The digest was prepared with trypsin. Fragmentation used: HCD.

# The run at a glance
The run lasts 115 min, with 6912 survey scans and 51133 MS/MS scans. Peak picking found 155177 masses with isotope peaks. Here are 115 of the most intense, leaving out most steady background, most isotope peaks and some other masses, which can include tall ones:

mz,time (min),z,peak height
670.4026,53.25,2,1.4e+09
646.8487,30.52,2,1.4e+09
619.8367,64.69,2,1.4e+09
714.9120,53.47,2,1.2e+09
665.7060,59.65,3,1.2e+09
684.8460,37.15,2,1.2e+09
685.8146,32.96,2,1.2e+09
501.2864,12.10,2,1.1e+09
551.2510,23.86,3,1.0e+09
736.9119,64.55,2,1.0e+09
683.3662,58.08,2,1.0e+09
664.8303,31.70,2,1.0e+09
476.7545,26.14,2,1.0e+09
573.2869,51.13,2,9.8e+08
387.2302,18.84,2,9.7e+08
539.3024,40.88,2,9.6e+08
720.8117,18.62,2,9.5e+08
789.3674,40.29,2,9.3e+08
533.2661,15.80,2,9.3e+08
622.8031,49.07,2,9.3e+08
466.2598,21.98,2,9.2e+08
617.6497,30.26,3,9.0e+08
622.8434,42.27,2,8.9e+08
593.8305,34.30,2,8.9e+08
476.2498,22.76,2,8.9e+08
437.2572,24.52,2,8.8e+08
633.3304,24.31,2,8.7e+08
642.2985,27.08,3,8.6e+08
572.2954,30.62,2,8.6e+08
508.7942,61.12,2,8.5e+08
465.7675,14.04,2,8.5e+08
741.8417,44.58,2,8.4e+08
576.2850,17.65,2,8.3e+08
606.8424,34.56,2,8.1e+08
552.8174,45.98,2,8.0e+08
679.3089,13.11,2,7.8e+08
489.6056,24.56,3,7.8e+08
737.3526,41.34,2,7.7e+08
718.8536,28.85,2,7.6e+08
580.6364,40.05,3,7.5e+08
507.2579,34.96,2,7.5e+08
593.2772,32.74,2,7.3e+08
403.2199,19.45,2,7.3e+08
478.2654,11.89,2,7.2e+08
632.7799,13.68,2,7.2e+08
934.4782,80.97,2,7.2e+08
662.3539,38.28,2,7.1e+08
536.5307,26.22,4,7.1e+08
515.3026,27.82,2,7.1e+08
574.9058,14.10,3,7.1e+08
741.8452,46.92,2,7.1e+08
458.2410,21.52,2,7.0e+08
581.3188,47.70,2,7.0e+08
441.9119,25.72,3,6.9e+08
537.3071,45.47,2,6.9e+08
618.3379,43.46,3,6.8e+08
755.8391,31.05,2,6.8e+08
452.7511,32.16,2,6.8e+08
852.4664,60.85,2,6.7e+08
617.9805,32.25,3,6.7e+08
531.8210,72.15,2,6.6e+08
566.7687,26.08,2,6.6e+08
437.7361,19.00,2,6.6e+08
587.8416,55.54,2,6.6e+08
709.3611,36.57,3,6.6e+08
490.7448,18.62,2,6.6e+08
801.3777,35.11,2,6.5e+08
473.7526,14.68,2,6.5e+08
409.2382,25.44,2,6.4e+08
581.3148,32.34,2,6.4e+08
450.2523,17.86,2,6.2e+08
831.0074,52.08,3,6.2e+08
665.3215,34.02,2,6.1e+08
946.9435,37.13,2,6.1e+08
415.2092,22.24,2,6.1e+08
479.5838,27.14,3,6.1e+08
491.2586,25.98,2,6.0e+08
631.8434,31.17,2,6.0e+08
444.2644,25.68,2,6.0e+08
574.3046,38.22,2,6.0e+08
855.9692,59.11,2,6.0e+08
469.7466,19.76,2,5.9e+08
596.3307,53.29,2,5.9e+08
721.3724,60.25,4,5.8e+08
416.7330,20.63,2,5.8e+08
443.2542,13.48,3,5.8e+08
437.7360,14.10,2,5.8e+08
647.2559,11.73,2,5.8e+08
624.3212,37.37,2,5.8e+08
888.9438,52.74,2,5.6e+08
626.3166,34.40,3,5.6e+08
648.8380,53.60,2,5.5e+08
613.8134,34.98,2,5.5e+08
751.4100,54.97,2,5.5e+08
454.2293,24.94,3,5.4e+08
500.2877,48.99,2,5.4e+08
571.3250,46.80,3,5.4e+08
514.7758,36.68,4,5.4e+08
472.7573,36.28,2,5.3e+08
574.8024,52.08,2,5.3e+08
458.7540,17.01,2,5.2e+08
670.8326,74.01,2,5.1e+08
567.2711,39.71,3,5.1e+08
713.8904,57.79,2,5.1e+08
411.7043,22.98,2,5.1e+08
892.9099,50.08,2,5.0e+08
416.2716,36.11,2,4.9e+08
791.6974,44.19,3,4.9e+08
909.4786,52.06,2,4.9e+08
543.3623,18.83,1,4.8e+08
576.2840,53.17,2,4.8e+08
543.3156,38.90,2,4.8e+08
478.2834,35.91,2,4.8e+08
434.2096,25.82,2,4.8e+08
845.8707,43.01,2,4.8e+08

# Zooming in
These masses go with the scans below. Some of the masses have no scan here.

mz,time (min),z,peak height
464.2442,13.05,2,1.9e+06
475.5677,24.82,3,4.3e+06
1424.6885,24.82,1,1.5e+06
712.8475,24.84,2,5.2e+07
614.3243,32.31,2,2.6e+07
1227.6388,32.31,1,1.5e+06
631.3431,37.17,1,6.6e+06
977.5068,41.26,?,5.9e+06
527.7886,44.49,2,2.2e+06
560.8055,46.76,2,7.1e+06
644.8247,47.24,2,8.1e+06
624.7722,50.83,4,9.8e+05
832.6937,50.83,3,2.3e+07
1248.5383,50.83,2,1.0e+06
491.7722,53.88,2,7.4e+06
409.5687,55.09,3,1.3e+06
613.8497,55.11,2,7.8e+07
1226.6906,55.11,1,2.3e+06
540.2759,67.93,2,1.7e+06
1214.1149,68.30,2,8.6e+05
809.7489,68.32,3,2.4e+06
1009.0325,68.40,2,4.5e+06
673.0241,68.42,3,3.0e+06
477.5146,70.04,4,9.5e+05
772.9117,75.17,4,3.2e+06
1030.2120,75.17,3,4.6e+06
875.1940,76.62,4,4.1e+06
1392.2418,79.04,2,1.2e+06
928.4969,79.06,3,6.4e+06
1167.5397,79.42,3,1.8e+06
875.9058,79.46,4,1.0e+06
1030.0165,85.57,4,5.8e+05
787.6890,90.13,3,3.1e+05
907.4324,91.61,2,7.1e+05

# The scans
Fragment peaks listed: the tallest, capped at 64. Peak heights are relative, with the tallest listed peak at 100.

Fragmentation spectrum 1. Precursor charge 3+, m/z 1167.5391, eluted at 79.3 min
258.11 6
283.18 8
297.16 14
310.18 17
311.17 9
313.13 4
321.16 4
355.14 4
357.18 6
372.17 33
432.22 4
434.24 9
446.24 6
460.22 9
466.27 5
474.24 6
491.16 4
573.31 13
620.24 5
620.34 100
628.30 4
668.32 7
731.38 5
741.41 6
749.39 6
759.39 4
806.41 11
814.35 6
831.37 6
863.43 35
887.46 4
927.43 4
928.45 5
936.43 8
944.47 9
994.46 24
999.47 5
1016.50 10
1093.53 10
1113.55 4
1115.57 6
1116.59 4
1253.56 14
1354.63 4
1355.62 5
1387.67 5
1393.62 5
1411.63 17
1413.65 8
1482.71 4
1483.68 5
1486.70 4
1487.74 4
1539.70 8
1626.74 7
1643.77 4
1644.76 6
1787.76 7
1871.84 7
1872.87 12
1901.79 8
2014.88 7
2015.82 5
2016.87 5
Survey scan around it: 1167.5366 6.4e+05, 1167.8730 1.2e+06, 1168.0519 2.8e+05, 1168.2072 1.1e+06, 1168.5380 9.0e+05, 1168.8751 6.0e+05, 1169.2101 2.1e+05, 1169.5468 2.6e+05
Peak labels: 620.34 [y6], 863.43 [y9], 372.17 [b3], 994.46 [y10], 310.18 [y2], 1411.63 [y14], 297.16 [internal PQA], 1253.56 [y12], 573.31 [internal PQAYL], 806.41 [y8], 1093.53 [y11], 944.47 [b8], 460.22 [internal PQAY], 311.17 [internal PGGV], 1539.70 [y16], 1901.79 [y19], 1626.74 [y17], 2014.88 [y20], 668.32 [b6], 814.35 [b7-NH3], 474.24 [internal PGGVY], 831.37 [b7], 258.11 [internal QE], 357.18 [internal VQE], 749.39 [y7], 466.27 [y4], 731.38 [y7-H2O], 1387.67 [b12], 1393.62 [y14-H2O], 355.14 [b3-NH3], 927.43 [b8-NH3], 432.22 [y9++], 1354.63 [y13], 1113.55 [b10-NH3]
Proposed sequence: NAWPQAYLSVQEVIDC[Carbamidomethyl]SGAGTC[Carbamidomethyl]VMGGEPGGVYK
Confidence in the match: 0.99
Alternative assignments: n/a

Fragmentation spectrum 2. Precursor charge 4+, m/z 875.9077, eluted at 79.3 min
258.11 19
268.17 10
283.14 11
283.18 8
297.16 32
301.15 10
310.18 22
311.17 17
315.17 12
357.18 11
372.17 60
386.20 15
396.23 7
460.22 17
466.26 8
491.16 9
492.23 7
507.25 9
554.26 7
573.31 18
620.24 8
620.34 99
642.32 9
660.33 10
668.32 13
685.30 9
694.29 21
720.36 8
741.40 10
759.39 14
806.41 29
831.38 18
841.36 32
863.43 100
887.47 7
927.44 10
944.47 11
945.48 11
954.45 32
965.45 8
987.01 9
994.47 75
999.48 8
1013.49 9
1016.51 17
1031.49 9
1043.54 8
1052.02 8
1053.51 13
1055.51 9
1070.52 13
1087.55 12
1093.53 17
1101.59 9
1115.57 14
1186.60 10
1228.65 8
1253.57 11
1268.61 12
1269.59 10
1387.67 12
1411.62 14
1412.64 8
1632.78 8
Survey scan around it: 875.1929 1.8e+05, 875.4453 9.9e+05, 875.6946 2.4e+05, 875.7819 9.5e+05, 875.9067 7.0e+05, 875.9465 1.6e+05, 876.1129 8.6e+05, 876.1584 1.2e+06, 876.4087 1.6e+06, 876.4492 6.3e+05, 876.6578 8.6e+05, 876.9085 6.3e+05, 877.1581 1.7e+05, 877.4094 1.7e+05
Same neutral mass as scan 1, at another charge and at about the same time. The peaks in common include scan 1's y2, y4, y6, y8, y9, y10, y11 and y12.
Peak labels: 863.43 [y9], 620.34 [y6], 994.47 [y10], 372.17 [b3], 297.16 [internal PQA], 806.41 [y8], 310.18 [y2], 258.11 [internal QE], 573.31 [internal PQAYL], 831.38 [b7], 1093.53 [y11], 311.17 [internal PGGV], 460.22 [internal PQAY], 668.32 [b6], 315.17 [internal SVQ], 1387.67 [b12], 945.48 [b8 M+1], 357.18 [internal VQE], 944.47 [b8], 1253.57 [y12], 927.44 [b8-NH3], 1031.49 [b9], 1013.49 [b9-H2O], 466.26 [y4]
Proposed sequence: NAWPQAYLSVQEVIDC[Carbamidomethyl]SGAGTC[Carbamidomethyl]VMGGEPGGVYK
Confidence in the match: 0.90
Alternative assignments: n/a

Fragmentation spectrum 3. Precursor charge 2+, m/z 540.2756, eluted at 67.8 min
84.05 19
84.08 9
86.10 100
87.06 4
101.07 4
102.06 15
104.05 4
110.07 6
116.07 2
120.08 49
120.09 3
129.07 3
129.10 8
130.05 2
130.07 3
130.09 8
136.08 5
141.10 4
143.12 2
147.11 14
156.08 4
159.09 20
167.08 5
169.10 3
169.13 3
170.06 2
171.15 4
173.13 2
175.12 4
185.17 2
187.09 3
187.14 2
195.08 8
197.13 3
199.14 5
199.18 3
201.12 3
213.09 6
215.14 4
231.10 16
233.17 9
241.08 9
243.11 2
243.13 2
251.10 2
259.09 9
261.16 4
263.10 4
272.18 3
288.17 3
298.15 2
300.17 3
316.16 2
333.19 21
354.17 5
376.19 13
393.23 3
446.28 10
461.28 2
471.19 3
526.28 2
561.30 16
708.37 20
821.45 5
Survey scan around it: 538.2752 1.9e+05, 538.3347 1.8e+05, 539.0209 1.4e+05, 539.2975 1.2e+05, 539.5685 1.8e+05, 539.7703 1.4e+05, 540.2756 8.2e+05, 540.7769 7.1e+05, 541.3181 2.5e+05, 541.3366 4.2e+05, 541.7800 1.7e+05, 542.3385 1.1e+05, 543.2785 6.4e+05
Peak labels: 86.10 [immonium L/I], 120.08 [immonium F], 333.19 [y2], 159.09 [immonium W], 708.37 [y5], 84.05 [immonium E-H2O], 561.30 [y4], 231.10 [a2], 102.06 [a1], 147.11 [y1], 376.19 [internal LFD], 446.28 [y3], 241.08 [b2-H2O], 84.08 [immonium K-NH3], 233.17 [internal LF-CO], 259.09 [b2], 130.09 [y1-NH3], 129.10 [y1-H2O], 354.17 [b3-H2O], 821.45 [y6], 261.16 [internal LF], 215.14 [internal EL-CO], 263.10 [internal FD], 300.17 [internal LW], 272.18 [internal LW-CO], 316.16 [y2-NH3], 243.13 [internal EL]
Proposed sequence: EELFDLWK
Confidence in the match: 0.99
Alternative assignments: n/a

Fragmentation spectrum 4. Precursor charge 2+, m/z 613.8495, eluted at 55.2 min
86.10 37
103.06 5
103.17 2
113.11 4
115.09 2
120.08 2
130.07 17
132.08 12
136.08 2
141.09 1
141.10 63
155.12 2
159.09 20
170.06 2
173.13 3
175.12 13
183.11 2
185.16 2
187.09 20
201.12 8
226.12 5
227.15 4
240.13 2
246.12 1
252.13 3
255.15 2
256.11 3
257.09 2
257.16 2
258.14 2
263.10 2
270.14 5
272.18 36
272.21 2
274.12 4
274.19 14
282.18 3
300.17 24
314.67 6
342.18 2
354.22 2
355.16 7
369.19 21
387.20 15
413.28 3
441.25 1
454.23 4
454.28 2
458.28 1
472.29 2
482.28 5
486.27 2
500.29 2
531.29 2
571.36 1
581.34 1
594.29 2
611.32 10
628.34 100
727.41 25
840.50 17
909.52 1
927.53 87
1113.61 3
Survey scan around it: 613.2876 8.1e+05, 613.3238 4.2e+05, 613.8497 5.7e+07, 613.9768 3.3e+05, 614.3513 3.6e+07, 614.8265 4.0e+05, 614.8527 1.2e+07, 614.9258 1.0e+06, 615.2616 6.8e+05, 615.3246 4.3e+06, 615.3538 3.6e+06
Peak labels: 628.34 [y5], 927.53 [y8], 86.10 [immonium L/I], 272.18 [a2], 727.41 [y6], 300.17 [b2], 369.19 [b3-H2O], 159.09 [immonium W], 840.50 [y7], 387.20 [b3], 274.19 [y2], 175.12 [y1], 611.32 [y5-NH3], 201.12 [internal SL], 355.16 [internal PQE], 314.67 [y5++], 482.28 [b4-H2O], 226.12 [internal PQ], 454.23 [internal VPQE], 274.12 [internal WS], 173.13 [internal SL-CO], 256.11 [internal WS-H2O], 1113.61 [y9], 486.27 [internal WSLV], 257.16 [y2-NH3], 531.29 [y4], 500.29 [b4], 183.11 [internal SL-H2O], 472.29 [a4], 909.52 [y8-H2O], 581.34 [b5-H2O], 246.12 [internal WS-CO]
Proposed sequence: LWSLVPQEVR
Confidence in the match: 0.99
Alternative assignments: n/a

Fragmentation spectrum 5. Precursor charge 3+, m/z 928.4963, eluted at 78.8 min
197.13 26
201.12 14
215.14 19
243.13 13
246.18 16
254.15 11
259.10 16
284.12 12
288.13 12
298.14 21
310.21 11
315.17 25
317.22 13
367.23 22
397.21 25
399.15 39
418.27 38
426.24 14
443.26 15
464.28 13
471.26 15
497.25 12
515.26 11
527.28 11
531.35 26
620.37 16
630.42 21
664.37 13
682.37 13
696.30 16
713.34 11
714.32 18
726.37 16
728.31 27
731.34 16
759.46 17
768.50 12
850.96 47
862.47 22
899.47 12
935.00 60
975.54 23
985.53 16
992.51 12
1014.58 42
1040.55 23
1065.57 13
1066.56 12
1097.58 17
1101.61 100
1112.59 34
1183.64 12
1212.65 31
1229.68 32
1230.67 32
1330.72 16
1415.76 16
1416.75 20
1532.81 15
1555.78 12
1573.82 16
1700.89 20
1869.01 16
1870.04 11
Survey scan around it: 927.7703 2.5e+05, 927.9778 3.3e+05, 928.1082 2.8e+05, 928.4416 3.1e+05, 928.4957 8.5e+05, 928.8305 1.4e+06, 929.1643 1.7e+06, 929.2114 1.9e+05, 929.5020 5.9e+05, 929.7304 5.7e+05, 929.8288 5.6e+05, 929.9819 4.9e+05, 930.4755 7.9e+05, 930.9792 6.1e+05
Peak labels: 1101.61 [y11], 1014.58 [y10], 418.27 [y4], 1230.67 [y12 M+1], 1229.68 [y12], 1212.65 [y12-NH3], 197.13 [internal PV], 531.35 [y5], 315.17 [b3], 397.21 [internal PAEV], 1040.55 [b10], 367.23 [internal PVIG], 298.14 [b3-NH3], 630.42 [y6], 215.14 [internal IT], 714.32 [b7-NH3], 759.46 [y7], 1097.58 [b11], 1415.76 [y13], 731.34 [b7], 246.18 [y2], 259.10 [internal SNG], 1573.82 [y15], 443.26 [a5], 471.26 [b5], 201.12 [b2], 317.22 [y3], 464.28 [y9++], 288.13 [internal TW], 713.34 [b7-H2O], 310.21 [internal PVI]
Proposed sequence: LSNGVEMPVIGLGTWQSSPAEVITAVK
Confidence in the match: 0.99
Alternative assignments: n/a

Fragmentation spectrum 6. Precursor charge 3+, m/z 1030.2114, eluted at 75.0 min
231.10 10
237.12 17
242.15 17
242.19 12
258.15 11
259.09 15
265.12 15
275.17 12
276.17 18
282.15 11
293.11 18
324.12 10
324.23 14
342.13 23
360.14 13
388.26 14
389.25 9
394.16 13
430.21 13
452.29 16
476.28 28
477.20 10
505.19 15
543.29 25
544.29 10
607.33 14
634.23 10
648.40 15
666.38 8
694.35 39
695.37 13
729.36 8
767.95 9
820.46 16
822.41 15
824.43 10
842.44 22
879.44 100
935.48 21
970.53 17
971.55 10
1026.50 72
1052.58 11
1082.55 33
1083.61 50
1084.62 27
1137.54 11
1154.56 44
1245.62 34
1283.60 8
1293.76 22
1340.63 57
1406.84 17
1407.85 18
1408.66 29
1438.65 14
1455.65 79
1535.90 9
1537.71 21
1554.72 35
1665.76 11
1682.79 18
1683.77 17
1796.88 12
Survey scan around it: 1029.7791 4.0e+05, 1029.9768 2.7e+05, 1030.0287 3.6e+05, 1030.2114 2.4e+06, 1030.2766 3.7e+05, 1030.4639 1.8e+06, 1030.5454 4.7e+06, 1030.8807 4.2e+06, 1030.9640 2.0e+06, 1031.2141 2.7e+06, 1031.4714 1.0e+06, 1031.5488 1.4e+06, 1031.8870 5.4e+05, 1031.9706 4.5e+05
Peak labels: 879.44 [y8], 1455.65 [y13], 1026.50 [y9], 1340.63 [y12], 1154.56 [y10], 694.35 [y6], 1554.72 [y14], 476.28 [y4], 543.29 [internal PFGQL], 1293.76 [b12], 276.17 [y2], 1682.79 [y15], 1406.84 [b13], 970.53 [b9], 242.15 [internal QL], 452.29 [internal QLPI], 822.41 [y7], 324.23 [internal LPI], 607.33 [y5], 430.21 [internal PFGQ], 242.19 [b2], 1137.54 [y10-NH3], 1665.76 [y15-NH3], 767.95 [b14++], 389.25 [y3], 666.38 [internal PILQVD], 1283.60 [y11]
Proposed sequence: LKPTTPFGQLPILQVDGEQFGQSMSITR
Confidence in the match: 0.99
Alternative assignments: n/a
Probable second peptide in the scan: EETYEYYFDGDFLIQK/2 at m/z 1030.46, with 259.09 [b2], 275.17 [y2], 360.14 [b3], 388.26 [y3], 648.40 [y5], 820.46 [y7], 935.48 [y8], 1082.55 [y9], 1245.62 [y10], 1537.71 [y12]

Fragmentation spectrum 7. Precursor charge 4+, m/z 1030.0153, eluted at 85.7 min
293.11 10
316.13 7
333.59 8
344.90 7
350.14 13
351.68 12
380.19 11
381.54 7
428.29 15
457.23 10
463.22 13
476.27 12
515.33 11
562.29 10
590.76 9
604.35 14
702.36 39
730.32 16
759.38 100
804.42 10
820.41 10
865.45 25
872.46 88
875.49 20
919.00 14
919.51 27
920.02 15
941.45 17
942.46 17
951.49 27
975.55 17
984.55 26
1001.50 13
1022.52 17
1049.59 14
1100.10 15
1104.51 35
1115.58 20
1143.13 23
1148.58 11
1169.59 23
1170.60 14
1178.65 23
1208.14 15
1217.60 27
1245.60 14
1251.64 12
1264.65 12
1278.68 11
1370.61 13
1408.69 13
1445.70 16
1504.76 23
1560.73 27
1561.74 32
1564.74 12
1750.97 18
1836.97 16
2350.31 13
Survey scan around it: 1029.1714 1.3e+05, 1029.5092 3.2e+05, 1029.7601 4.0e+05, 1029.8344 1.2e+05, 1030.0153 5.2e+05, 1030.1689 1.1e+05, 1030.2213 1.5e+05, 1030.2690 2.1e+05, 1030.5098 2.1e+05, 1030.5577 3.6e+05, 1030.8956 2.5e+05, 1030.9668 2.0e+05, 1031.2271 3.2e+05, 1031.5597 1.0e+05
Peak labels: 759.38 [y7], 872.46 [y8], 702.36 [y6], 1104.51 [b9], 1561.74 [b13 M+1], 1217.60 [b10], 1560.73 [b13], 865.45 [y17-NH3++], 1115.58 [y11], 941.45 [b8], 1445.70 [b12], 476.27 [y4], 351.68 [y6++], 380.19 [y7++], 457.23 [internal LLDD], 316.13 [internal PMS]
Proposed sequence: AVYQNHDIYLLDDPMSAVDAHVGSQLFGSVIGPEGMLR at M+2
Confidence in the match: 0.85
Alternative assignments: another sequence or form (confidence 0.15)

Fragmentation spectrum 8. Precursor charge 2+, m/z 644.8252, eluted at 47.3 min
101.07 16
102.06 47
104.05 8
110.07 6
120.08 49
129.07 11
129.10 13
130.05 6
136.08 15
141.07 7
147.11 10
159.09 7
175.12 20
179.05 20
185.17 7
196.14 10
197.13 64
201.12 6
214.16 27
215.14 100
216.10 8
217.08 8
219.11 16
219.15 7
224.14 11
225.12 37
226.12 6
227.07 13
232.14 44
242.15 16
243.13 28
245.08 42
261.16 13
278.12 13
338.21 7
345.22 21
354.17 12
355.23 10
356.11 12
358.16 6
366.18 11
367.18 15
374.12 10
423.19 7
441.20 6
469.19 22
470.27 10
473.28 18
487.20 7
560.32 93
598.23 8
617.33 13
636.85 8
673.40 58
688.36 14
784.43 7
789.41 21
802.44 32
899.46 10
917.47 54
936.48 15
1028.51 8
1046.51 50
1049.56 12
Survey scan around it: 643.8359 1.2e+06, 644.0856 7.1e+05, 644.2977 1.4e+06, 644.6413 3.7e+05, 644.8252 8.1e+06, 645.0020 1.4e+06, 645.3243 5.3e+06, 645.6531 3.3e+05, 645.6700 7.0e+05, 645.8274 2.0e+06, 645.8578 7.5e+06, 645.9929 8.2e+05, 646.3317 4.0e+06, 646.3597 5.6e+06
Peak labels: 215.14 [a2], 560.32 [y5], 673.40 [y6], 917.47 [y8], 1046.51 [y9], 102.06 [a1], 232.14 [y2], 245.08 [internal ED], 225.12 [b2-H2O], 802.44 [y7], 243.13 [b2], 214.16 [internal QI-CO], 469.19 [b4-H2O], 345.22 [y3], 175.12 [y1], 473.28 [y4], 101.07 [immonium Q], 242.15 [internal QI], 227.07 [internal ED-H2O], 354.17 [b3-H2O], 356.11 [internal EDE-H2O], 374.12 [internal EDE], 899.46 [y8-H2O], 1028.51 [y9-H2O], 217.08 [internal ED-CO], 216.10 [internal SQ], 598.23 [b5-H2O], 784.43 [y7-H2O], 487.20 [b4], 358.16 [internal LED], 201.12 [internal LS]
Proposed sequence: ELEDELSQIGR
Confidence in the match: 0.99
Alternative assignments: n/a

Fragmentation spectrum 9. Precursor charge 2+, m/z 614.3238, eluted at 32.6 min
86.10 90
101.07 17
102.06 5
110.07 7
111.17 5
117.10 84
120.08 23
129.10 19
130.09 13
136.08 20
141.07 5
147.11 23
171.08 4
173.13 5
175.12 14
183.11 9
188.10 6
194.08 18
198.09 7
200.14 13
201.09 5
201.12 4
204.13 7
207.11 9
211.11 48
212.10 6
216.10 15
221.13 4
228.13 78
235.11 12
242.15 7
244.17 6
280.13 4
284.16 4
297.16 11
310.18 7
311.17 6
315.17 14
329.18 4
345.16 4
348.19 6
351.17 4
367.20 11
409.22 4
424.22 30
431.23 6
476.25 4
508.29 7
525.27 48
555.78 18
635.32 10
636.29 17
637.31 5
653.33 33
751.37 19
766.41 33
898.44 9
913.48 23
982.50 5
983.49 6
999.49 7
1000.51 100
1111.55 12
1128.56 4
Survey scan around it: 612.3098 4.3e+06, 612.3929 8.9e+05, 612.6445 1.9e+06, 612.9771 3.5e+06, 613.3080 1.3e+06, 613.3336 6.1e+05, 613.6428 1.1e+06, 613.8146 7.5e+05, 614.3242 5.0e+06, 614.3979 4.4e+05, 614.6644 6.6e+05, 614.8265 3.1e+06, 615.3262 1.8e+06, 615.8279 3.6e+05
Peak labels: 1000.51 [y9], 86.10 [immonium L/I], 228.13 [b2], 525.27 [y5], 211.11 [b2-NH3], 653.33 [y6], 766.41 [y7], 424.22 [y4], 120.08 [immonium F], 913.48 [y8], 147.11 [y1], 136.08 [immonium Y], 129.10 [y1-H2O], 555.78 [y10-H2O++], 101.07 [immonium Q], 216.10 [internal QS], 315.17 [b3], 130.09 [y1-NH3], 200.14 [a2], 235.11 [internal SF], 1111.55 [y10-NH3], 367.20 [y3], 297.16 [b3-H2O], 635.32 [y6-H2O], 207.11 [internal SF-CO], 198.09 [internal QS-H2O], 242.15 [internal IQ], 310.18 [y2], 348.19 [internal SFI], 983.49 [y9-NH3], 188.10 [internal QS-CO], 982.50 [y9-H2O], 1128.56 [y10], 476.25 [internal QSFI]
Proposed sequence: VQSFIQTGGYK
Confidence in the match: 0.99
Alternative assignments: n/a

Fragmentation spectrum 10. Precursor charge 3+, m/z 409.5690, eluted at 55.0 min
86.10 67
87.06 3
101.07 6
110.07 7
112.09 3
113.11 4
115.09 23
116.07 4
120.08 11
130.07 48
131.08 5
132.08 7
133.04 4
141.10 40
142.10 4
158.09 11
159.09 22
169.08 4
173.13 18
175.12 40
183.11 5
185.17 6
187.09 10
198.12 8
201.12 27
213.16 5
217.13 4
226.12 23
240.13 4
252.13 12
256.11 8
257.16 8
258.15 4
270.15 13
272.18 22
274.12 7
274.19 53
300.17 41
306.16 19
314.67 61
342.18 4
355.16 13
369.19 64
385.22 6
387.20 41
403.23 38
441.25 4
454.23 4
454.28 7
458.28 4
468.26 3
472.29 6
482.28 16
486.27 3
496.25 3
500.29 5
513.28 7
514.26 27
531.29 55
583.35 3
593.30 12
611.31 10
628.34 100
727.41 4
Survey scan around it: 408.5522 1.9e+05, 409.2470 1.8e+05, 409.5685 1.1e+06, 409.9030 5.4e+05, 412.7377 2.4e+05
Same neutral mass as scan 4, at another charge and at about the same time. Recurring here: scan 4's b3, b4, y1, y2, y4, y5, y5++ and y6.
Peak labels: 628.34 [y5], 86.10 [immonium L/I], 369.19 [b3-H2O], 314.67 [y5++], 531.29 [y4], 274.19 [y2], 387.20 [b3], 300.17 [b2], 175.12 [y1], 403.23 [y3], 514.26 [y4-NH3], 201.12 [internal SL], 226.12 [internal PQ], 159.09 [immonium W], 272.18 [a2], 306.16 [y5-NH3++], 173.13 [internal SL-CO], 482.28 [b4-H2O], 355.16 [internal PQE], 158.09 [y1-NH3], 611.31 [y5-NH3], 198.12 [internal PQ-CO], 256.11 [internal WS-H2O], 257.16 [y2-NH3], 513.28 [y4-H2O], 274.12 [internal WS], 385.22 [y3-H2O], 185.17 [internal LV-CO], 101.07 [immonium Q], 472.29 [a4], 183.11 [internal SL-H2O], 500.29 [b4], 213.16 [internal LV], 727.41 [y6], 486.27 [internal WSLV], 112.09 [immonium R-NH3]
Proposed sequence: LWSLVPQEVR
Confidence in the match: 0.99
Alternative assignments: n/a

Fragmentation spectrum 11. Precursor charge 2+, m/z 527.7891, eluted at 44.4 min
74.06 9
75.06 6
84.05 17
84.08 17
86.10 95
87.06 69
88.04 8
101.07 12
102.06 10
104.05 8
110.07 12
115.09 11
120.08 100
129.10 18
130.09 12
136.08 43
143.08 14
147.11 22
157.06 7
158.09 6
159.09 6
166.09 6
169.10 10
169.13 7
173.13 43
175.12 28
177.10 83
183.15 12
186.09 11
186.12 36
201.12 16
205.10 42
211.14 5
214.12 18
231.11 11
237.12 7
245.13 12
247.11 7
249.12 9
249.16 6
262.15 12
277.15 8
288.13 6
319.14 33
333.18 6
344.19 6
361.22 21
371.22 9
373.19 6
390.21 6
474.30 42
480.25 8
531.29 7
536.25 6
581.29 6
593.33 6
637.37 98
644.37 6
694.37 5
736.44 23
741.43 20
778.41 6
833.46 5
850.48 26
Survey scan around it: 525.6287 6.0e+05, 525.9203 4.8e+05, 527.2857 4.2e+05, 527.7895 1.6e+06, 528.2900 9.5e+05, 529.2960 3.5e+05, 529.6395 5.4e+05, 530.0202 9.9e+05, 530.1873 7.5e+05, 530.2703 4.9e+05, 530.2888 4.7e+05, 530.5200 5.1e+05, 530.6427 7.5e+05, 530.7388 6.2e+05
Peak labels: 120.08 [immonium F], 637.37 [y5], 86.10 [immonium L/I], 177.10 [a2], 87.06 [immonium N], 136.08 [immonium Y], 205.10 [b2], 474.30 [y4], 186.12 [internal NV-CO], 319.14 [b3], 175.12 [y1], 850.48 [y7], 736.44 [y6], 361.22 [y3], 214.12 [internal NV], 245.13 [y2-NH3], 262.15 [y2], 277.15 [internal YI], 158.09 [y1-NH3], 249.16 [internal YI-CO], 344.19 [y3-NH3], 833.46 [y7-NH3]
Proposed sequence: GFNVYIVSR
Confidence in the match: 0.99
Alternative assignments: n/a

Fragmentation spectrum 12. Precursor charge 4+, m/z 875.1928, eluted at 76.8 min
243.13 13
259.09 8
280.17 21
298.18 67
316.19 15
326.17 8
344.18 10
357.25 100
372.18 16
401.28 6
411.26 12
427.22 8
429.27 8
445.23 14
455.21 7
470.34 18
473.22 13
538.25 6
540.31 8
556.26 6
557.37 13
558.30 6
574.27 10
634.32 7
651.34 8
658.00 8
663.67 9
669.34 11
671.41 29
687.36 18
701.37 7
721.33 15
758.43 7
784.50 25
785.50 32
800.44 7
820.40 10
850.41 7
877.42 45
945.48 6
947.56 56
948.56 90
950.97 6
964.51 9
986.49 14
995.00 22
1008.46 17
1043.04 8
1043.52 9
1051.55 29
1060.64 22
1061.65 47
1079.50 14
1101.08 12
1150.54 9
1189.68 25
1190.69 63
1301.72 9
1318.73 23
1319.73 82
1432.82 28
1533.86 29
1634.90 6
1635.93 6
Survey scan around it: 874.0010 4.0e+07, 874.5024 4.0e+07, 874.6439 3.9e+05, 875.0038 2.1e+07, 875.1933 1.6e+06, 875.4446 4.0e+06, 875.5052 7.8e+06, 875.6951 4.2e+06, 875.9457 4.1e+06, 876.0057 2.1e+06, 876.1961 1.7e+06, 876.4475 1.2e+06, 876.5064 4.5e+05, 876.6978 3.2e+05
Peak labels: 877.42 [y8], 1051.55 [b19++], 995.00 [b18++], 1008.46 [y9], 721.33 [y6], 1079.50 [y10], 986.49 [b18-NH3++], 1101.08 [b20++], 820.40 [y7], 1150.54 [y11], 663.67 [b18+++], 1043.04 [b19-NH3++], 701.37 [b19+++], 950.97 [b17-NH3++]
Proposed sequence: QGGLVQLPDRPHEQTNFAIVFAAMGVNMETAR
Confidence in the match: 0.90
Alternative assignments: n/a
Probable second peptide in the scan: ITTLEEIYLNSLPIK/2 at m/z 874.00, with 316.19 [b3], 357.25 [y3], 429.27 [b4], 470.34 [y4], 557.37 [y5], 671.41 [y6], 687.36 [b6], 784.50 [y7], 800.44 [b7], 947.56 [y8], 1060.64 [y9], 1189.68 [y10], 1318.73 [y11]

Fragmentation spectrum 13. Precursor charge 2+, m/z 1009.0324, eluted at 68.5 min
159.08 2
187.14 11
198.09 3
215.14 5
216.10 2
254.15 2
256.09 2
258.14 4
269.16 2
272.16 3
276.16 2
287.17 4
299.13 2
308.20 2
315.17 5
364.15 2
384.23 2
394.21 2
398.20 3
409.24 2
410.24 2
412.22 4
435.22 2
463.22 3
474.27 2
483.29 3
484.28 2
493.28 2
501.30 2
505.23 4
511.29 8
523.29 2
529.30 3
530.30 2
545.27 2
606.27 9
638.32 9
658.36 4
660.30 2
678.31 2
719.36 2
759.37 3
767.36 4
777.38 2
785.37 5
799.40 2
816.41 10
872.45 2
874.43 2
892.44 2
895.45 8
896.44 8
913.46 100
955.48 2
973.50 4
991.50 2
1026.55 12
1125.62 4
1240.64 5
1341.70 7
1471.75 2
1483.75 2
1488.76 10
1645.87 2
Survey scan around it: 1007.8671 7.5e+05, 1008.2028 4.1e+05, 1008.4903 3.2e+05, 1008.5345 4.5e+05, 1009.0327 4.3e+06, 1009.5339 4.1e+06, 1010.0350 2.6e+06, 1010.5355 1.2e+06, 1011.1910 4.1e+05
Peak labels: 913.46 [y8], 1026.55 [y9], 187.14 [a2], 1488.76 [y13], 816.41 [y7], 606.27 [y5], 638.32 [internal PPLTND], 896.44 [y8-NH3], 511.29 [b6-H2O], 895.45 [y8-H2O], 1341.70 [y12], 215.14 [b2], 1240.64 [y11], 315.17 [internal GTGV], 505.23 [y4], 412.22 [b5-H2O], 658.36 [b7-H2O], 1125.62 [y10], 973.50 [b10-H2O], 258.14 [y2-H2O], 272.16 [b3], 529.30 [b6], 463.22 [internal VFTD], 198.09 [internal TN-H2O], 523.29 [internal PPLTN], 501.30 [a6], 409.24 [internal PPLT], 874.43 [b9-H2O], 364.15 [internal FTD], 308.20 [internal LPP], 991.50 [b10], 276.16 [y2], 719.36 [y6], 892.44 [b9], 216.10 [internal TN], 254.15 [b3-H2O], 159.08 [internal GT]
Proposed sequence: TIGTGVFTDVLPPLTNDEK
Confidence in the match: 0.99
Alternative assignments: n/a

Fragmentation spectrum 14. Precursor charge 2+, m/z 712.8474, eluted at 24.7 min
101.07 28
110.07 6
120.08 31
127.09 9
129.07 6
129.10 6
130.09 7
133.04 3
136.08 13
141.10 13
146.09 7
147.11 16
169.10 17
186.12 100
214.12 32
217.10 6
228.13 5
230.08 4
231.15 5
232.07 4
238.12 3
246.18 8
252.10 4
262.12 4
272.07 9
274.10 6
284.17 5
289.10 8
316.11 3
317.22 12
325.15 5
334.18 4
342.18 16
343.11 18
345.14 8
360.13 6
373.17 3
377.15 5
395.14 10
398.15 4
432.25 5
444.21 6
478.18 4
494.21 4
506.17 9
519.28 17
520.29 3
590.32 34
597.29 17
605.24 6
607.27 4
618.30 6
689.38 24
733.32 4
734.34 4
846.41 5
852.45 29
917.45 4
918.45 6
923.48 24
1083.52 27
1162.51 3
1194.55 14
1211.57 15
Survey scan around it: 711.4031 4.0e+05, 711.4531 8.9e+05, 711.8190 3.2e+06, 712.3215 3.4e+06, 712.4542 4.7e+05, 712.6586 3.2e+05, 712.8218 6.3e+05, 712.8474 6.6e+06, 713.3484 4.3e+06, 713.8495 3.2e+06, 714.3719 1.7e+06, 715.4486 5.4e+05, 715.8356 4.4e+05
Peak labels: 186.12 [a2], 590.32 [y6], 214.12 [b2], 852.45 [y8], 101.07 [immonium Q], 1083.52 [y10], 689.38 [y7], 923.48 [y9], 597.29 [y11-H2O++], 519.28 [y5], 342.18 [b3], 147.11 [y1], 1211.57 [y11], 1194.55 [y11-NH3], 136.08 [immonium Y], 317.22 [y3], 395.14 [internal C[Carbamidomethyl]AY], 289.10 [internal QC[Carbamidomethyl]], 246.18 [y2], 345.14 [internal ASDA], 130.09 [y1-NH3], 274.10 [internal ASD], 360.13 [internal QC[Carbamidomethyl]A], 129.10 [y1-H2O], 432.25 [y4], 325.15 [b3-NH3], 228.13 [internal VQ], 334.18 [internal AYV], 494.21 [internal C[Carbamidomethyl]AYV], 232.07 [internal C[Carbamidomethyl]A], 373.17 [internal VASD], 133.04 [immonium C(cam)]
Proposed sequence: NVQC[Carbamidomethyl]AYVASDAVK
Confidence in the match: 0.99
Alternative assignments: n/a
Probable second peptide in the scan: FNDEALDGNYHK/2 at m/z 711.82, with 262.12 [b2], 284.17 [y2], 377.15 [b3], 618.30 [y5], 733.32 [y6], 846.41 [y7], 917.45 [y8]

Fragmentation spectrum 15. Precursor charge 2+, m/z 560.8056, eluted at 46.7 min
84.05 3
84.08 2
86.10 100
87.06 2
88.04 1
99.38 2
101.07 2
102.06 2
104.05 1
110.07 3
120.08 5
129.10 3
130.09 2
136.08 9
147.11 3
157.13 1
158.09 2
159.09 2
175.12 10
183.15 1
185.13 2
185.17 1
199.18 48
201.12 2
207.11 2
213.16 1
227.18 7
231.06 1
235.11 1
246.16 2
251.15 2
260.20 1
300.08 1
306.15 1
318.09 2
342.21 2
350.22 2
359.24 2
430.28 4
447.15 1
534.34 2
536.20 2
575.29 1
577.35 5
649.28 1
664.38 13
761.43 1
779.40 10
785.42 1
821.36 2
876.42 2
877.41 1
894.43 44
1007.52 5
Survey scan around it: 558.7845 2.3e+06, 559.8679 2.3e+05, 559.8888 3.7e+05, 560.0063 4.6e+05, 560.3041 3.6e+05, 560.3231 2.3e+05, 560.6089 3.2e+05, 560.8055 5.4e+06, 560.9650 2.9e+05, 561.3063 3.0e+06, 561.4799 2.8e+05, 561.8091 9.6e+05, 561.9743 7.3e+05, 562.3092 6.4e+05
Peak labels: 86.10 [immonium L/I], 199.18 [a2], 894.43 [y8], 664.38 [y6], 779.40 [y7], 175.12 [y1], 227.18 [b2], 120.08 [immonium F], 1007.52 [y9], 577.35 [y5], 430.28 [y4], 246.16 [y2], 359.24 [y3], 876.42 [y8-H2O], 185.13 [internal AL], 318.09 [internal DDS], 207.11 [internal SF-CO], 158.09 [y1-NH3], 877.41 [y8-NH3], 157.13 [internal AL-CO], 231.06 [internal DD], 300.08 [internal DDS-H2O], 306.15 [internal SFA], 88.04 [immonium D], 235.11 [internal SF]
Proposed sequence: LIDDSFALAR
Confidence in the match: 0.99
Alternative assignments: n/a

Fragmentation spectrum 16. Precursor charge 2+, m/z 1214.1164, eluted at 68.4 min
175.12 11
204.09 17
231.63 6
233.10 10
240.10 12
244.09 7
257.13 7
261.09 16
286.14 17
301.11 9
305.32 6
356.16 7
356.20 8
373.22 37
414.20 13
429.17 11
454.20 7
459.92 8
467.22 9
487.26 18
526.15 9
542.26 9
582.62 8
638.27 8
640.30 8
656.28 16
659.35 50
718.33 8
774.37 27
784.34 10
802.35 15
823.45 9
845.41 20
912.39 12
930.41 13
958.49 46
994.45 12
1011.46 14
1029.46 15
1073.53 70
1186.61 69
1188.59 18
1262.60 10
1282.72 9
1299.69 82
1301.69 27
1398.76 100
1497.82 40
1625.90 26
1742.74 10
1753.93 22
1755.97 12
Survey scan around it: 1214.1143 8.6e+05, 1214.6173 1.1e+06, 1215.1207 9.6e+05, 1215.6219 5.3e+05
Peak labels: 1398.76 [y13], 1299.69 [y12], 1073.53 [y10], 1186.61 [y11], 659.35 [y6], 958.49 [y9], 1497.82 [y14], 373.22 [y3], 774.37 [y7], 1625.90 [y15], 1753.93 [y16], 845.41 [y8], 487.26 [y4], 286.14 [internal IGD], 656.28 [b6-H2O], 261.09 [b2], 1029.46 [b9], 802.35 [b7], 1011.46 [b9-H2O], 414.20 [internal IGDQ], 930.41 [b8], 912.39 [b8-H2O], 429.17 [internal GDQQ], 175.12 [y1], 233.10 [a2], 784.34 [b7-H2O], 301.11 [internal GDQ], 356.20 [y3-NH3], 244.09 [internal DQ], 356.16 [b3-H2O], 257.13 [internal QQ]
Proposed sequence: EMIGDQQQVVIIDLADTANPTR
Confidence in the match: 0.99
Alternative assignments: n/a

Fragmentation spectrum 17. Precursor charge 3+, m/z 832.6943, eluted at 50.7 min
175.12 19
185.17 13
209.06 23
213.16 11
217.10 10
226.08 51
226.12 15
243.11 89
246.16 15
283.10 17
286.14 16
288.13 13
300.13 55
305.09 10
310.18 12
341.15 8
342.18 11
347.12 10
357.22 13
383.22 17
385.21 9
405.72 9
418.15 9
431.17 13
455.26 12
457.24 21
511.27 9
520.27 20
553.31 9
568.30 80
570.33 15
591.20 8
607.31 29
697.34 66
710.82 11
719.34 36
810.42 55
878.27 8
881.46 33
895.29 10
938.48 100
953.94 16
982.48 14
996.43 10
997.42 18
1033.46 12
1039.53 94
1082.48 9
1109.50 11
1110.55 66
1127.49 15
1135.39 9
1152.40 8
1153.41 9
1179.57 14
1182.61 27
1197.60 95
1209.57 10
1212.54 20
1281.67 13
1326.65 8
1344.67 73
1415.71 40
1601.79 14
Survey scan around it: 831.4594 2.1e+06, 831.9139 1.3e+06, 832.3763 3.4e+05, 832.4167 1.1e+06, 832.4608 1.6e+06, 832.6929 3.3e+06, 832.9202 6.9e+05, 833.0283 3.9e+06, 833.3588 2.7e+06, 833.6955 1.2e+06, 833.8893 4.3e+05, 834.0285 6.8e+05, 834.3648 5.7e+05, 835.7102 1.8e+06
Peak labels: 938.48 [y9], 1197.60 [y12], 1039.53 [y10], 243.11 [b2], 568.30 [y5], 1344.67 [y13], 697.34 [y6], 810.42 [y7], 300.13 [b3], 226.08 [b2-NH3], 1415.71 [y14], 881.46 [y8], 520.27 [y10++], 175.12 [y1], 283.10 [b3-NH3], 383.22 [y3], 246.16 [y2], 1127.49 [y21++], 1601.79 [y15], 431.17 [b4], 1033.46 [y19++], 347.12 [internal C[Carbamidomethyl]W], 895.29 [b8], 305.09 [internal C[Carbamidomethyl]GS], 511.27 [y4], 405.72 [y7++], 418.15 [internal C[Carbamidomethyl]WA], 1153.41 [b10 M+1], 1135.39 [b10-NH3], 1326.65 [y13-H2O], 591.20 [b5], 1152.40 [b10], 878.27 [b8-NH3]
Proposed sequence: NQGMC[Carbamidomethyl]GSC[Carbamidomethyl]WAFSATGALEGQHAR
Confidence in the match: 0.99
Alternative assignments: n/a
Probable second peptide in the scan: LGDVVSISSAQLEYGK/2 at m/z 833.44, with 286.14 [b3], 385.21 [b4], 982.48 [y9], 1182.61 [y11], 1281.67 [y12]

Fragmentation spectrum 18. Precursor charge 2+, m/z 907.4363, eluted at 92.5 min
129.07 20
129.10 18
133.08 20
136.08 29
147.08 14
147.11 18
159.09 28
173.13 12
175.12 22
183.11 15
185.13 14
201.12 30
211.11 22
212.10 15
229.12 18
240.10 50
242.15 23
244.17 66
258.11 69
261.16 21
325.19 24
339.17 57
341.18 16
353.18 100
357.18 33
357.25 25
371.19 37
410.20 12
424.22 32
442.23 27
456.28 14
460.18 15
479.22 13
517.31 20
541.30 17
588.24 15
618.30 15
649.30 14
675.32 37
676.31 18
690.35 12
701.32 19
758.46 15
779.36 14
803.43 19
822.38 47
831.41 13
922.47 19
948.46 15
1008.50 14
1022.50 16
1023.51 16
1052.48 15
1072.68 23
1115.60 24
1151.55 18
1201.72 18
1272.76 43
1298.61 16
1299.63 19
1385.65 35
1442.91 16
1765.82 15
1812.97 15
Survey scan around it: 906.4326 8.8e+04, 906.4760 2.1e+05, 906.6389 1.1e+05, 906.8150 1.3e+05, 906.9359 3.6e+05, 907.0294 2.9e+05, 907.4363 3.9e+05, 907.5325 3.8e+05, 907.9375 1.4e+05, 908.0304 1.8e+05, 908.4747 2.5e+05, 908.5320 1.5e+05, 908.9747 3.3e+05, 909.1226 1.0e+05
Peak labels: no assignments
Proposed sequence: unassigned
Some peaks fit a peptide that may have been co-isolated: EVQASFETVFGGNWNK/2 at m/z 906.94, with 147.11 [y1], 229.12 [b2], 261.16 [y2], 357.18 [b3], 618.30 [y5], 675.32 [y6], 1022.50 [y9], 1151.55 [y10], 1298.61 [y11], 1385.65 [y12]

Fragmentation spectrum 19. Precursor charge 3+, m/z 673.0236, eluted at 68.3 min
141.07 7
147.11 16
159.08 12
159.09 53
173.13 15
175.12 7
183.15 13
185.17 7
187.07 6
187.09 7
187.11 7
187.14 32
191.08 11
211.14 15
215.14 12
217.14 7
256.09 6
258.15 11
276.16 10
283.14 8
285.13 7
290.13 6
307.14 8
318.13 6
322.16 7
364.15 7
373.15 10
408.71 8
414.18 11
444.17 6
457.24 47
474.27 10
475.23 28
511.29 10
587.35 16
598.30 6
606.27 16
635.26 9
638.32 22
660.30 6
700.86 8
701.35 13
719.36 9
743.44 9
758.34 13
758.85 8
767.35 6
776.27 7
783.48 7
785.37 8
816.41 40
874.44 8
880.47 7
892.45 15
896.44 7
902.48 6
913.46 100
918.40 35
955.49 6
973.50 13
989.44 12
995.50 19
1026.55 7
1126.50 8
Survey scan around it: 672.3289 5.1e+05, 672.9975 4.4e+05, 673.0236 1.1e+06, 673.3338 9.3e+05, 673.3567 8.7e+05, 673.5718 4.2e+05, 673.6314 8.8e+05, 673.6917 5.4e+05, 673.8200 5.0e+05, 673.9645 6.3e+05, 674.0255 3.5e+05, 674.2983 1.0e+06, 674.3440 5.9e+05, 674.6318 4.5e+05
Same neutral mass as scan 13, in a different charge state and at about the same time. Shared peaks include scan 13's b2, b9, y5, y6, y7, y8 and y9.
Peak labels: 913.46 [y8], 457.24 [y8++], 816.41 [y7], 187.14 [a2], 638.32 [internal PPLTND], 147.11 [y1], 606.27 [y5], 211.14 [internal LP], 892.45 [b9], 183.15 [internal LP-CO], 973.50 [b10-H2O], 159.08 [internal GT], 215.14 [b2], 258.15 [y2-H2O], 511.29 [b6-H2O], 719.36 [y6], 408.71 [y7++], 874.44 [b9-H2O], 364.15 [internal FTD], 141.07 [internal GT-H2O], 1026.55 [y9], 187.09 [y3-H2O++], 896.44 [y8-NH3]
Proposed sequence: TIGTGVFTDVLPPLTNDEK
Confidence in the match: 0.90
Alternative assignments: n/a
Probable second peptide in the scan: GEWMIEFHAPWC[Carbamidomethyl]PAC[Carbamidomethyl]K/3 at m/z 673.63, with 187.07 [b2], 307.14 [y2], 373.15 [b3], 475.23 [y4], 635.26 [y5], 918.40 [y7], 989.44 [y8], 1126.50 [y9]

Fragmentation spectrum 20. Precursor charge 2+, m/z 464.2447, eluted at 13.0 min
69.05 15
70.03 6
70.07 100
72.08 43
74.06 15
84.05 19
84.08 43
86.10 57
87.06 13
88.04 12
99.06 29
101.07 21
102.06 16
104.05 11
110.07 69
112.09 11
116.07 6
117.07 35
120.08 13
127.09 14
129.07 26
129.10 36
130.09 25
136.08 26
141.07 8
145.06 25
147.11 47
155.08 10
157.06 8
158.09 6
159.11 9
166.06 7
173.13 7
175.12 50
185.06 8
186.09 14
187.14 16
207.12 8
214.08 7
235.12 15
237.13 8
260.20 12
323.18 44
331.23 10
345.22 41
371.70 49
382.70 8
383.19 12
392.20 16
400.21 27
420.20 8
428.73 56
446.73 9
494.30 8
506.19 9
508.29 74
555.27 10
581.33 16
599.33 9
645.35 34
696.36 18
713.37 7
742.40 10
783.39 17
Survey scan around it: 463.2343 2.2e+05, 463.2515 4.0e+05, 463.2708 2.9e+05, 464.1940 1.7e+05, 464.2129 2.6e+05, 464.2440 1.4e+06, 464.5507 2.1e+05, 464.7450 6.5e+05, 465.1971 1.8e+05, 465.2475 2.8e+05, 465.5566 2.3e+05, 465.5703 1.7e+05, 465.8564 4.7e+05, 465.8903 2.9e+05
Peak labels: 70.07 [immonium P], 508.29 [y4], 110.07 [immonium H], 86.10 [immonium L/I], 428.73 [y8++], 175.12 [y1], 371.70 [y6++], 323.18 [y5++], 345.22 [y3], 645.35 [y5], 400.21 [y7++], 129.07 [b2], 136.08 [immonium Y], 101.07 [a2], 392.20 [a5], 127.09 [internal GP-CO], 186.09 [b3], 112.09 [immonium R-NH3], 155.08 [internal GP], 742.40 [y6], 420.20 [b5], 158.09 [a3]
Proposed sequence: AGGPHYGLR
Confidence in the match: 0.99
Alternative assignments: n/a

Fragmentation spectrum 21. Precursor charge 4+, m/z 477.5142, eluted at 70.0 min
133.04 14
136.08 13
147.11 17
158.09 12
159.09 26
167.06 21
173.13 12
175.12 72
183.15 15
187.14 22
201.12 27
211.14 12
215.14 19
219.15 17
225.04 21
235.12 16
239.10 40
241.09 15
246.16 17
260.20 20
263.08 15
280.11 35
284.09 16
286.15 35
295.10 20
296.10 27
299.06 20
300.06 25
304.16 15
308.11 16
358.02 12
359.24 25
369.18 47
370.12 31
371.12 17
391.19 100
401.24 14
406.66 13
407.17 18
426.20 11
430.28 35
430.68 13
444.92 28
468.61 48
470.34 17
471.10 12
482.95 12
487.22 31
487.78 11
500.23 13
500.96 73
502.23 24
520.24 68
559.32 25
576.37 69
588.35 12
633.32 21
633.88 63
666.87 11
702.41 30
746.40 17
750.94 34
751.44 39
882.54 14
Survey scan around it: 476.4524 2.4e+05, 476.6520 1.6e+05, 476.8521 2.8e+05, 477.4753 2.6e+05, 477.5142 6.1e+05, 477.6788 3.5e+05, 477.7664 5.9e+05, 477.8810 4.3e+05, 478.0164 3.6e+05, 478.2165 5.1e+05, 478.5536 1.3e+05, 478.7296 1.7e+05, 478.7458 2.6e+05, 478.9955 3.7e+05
Peak labels: 500.96 [y13+++], 175.12 [y1], 576.37 [y10++], 633.88 [y11++], 468.61 [y12+++], 751.44 [y13++ M+1], 430.28 [y4], 280.11 [a2], 750.94 [y13++], 702.41 [y12++], 359.24 [y3], 559.32 [y5], 246.16 [y2], 308.11 [b2], 133.04 [a1], 882.54 [y8], 158.09 [y1-NH3], 426.20 [b7-H2O++]
Proposed sequence: C[Carbamidomethyl]FVPHDLRPILEALAR
Confidence in the match: 0.99
Alternative assignments: n/a

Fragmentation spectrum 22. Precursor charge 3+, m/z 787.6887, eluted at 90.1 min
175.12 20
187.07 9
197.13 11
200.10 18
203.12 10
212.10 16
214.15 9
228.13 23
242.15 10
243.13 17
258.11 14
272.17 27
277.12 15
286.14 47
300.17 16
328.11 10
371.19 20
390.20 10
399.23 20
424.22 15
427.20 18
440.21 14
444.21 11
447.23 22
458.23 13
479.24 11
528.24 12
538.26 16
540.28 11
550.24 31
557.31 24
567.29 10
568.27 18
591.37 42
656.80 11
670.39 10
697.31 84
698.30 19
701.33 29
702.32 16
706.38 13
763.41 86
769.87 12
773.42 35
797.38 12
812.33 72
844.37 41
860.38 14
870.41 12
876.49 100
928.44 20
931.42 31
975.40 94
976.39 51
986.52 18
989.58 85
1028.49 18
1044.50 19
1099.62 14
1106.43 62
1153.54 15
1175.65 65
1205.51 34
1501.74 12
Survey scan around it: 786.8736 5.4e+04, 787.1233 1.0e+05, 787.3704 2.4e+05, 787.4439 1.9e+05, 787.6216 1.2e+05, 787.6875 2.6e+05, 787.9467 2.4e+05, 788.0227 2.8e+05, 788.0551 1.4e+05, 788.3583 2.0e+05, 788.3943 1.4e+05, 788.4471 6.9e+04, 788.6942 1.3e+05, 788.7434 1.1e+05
Peak labels: 975.40 [y8], 697.31 [y6], 812.33 [y7], 1106.43 [y9], 844.37 [b8], 1205.51 [y10], 550.24 [y5], 447.23 [y4], 928.44 [y16-H2O++], 371.19 [internal QEL], 175.12 [y1], 698.30 [b7-NH3], 1028.49 [b10], 444.21 [internal ESVQ], 390.20 [y3]
Proposed sequence: AAEESVQELAQVMYDFCGQSR
Confidence in the match: 0.99
Alternative assignments: n/a

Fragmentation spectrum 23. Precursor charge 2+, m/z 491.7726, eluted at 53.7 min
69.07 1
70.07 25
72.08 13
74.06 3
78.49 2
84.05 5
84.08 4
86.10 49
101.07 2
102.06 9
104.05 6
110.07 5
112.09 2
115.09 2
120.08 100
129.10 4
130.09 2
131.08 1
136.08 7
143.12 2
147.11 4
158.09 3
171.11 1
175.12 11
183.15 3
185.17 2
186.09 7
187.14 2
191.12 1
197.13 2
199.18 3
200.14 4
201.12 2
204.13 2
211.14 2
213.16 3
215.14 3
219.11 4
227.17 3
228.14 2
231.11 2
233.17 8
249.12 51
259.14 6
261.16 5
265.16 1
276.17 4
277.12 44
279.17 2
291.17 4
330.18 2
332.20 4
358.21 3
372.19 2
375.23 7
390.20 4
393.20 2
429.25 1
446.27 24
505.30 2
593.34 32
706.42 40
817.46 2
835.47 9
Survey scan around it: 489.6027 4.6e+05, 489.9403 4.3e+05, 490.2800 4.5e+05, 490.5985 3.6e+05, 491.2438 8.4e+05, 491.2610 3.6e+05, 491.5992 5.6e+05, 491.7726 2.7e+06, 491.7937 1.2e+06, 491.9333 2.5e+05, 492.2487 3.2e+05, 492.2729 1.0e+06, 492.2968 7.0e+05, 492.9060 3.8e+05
Peak labels: 120.08 [immonium F], 249.12 [a2], 86.10 [immonium L/I], 277.12 [b2], 706.42 [y6], 593.34 [y5], 446.27 [y4], 72.08 [immonium V], 175.12 [y1], 102.06 [immonium E], 835.47 [y7], 233.17 [internal LF-CO], 375.23 [y3], 259.14 [y2-NH3], 84.05 [immonium E-H2O], 261.16 [internal LF], 332.20 [internal LFA], 276.17 [y2], 219.11 [internal FA], 390.20 [b3], 74.06 [immonium T], 358.21 [y3-NH3], 158.09 [y1-NH3], 201.12 [internal VT], 817.46 [y7-H2O], 112.09 [immonium R-NH3], 372.19 [b3-H2O], 143.12 [internal AV-CO], 191.12 [internal FA-CO], 171.11 [internal AV], 429.25 [y4-NH3]
Proposed sequence: FELFAVTR
Confidence in the match: 0.99
Alternative assignments: n/a

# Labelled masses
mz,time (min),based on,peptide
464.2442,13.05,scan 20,AGGPHYGLR
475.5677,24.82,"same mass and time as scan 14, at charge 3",NVQC[Carbamidomethyl]AYVASDAVK
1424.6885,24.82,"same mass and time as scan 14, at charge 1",NVQC[Carbamidomethyl]AYVASDAVK
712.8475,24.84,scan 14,NVQC[Carbamidomethyl]AYVASDAVK
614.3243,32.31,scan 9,VQSFIQTGGYK
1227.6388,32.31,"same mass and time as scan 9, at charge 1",VQSFIQTGGYK
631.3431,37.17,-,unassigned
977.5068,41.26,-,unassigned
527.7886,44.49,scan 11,GFNVYIVSR
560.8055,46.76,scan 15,LIDDSFALAR
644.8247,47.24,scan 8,ELEDELSQIGR
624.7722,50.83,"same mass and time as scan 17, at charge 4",NQGMC[Carbamidomethyl]GSC[Carbamidomethyl]WAFSATGALEGQHAR
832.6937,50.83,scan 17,NQGMC[Carbamidomethyl]GSC[Carbamidomethyl]WAFSATGALEGQHAR
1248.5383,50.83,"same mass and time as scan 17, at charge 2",NQGMC[Carbamidomethyl]GSC[Carbamidomethyl]WAFSATGALEGQHAR
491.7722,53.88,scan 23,FELFAVTR
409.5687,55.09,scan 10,LWSLVPQEVR
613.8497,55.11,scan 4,LWSLVPQEVR
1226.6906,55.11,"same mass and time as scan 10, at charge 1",LWSLVPQEVR
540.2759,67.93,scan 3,EELFDLWK
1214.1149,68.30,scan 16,EMIGDQQQVVIIDLADTANPTR
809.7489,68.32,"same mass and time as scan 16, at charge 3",EMIGDQQQVVIIDLADTANPTR
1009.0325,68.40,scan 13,TIGTGVFTDVLPPLTNDEK
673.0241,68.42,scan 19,TIGTGVFTDVLPPLTNDEK
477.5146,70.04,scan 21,C[Carbamidomethyl]FVPHDLRPILEALAR
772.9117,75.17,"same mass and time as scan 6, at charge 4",LKPTTPFGQLPILQVDGEQFGQSMSITR
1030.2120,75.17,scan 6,LKPTTPFGQLPILQVDGEQFGQSMSITR
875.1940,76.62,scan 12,QGGLVQLPDRPHEQTNFAIVFAAMGVNMETAR
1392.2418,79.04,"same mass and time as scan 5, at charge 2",LSNGVEMPVIGLGTWQSSPAEVITAVK
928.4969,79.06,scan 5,LSNGVEMPVIGLGTWQSSPAEVITAVK
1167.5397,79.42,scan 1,NAWPQAYLSVQEVIDC[Carbamidomethyl]SGAGTC[Carbamidomethyl]VMGGEPGGVYK
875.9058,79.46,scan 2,NAWPQAYLSVQEVIDC[Carbamidomethyl]SGAGTC[Carbamidomethyl]VMGGEPGGVYK
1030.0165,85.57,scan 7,AVYQNHDIYLLDDPMSAVDAHVGSQLFGSVIGPEGMLR at M+2
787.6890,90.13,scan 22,AAEESVQELAQVMYDFCGQSR
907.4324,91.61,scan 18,unassigned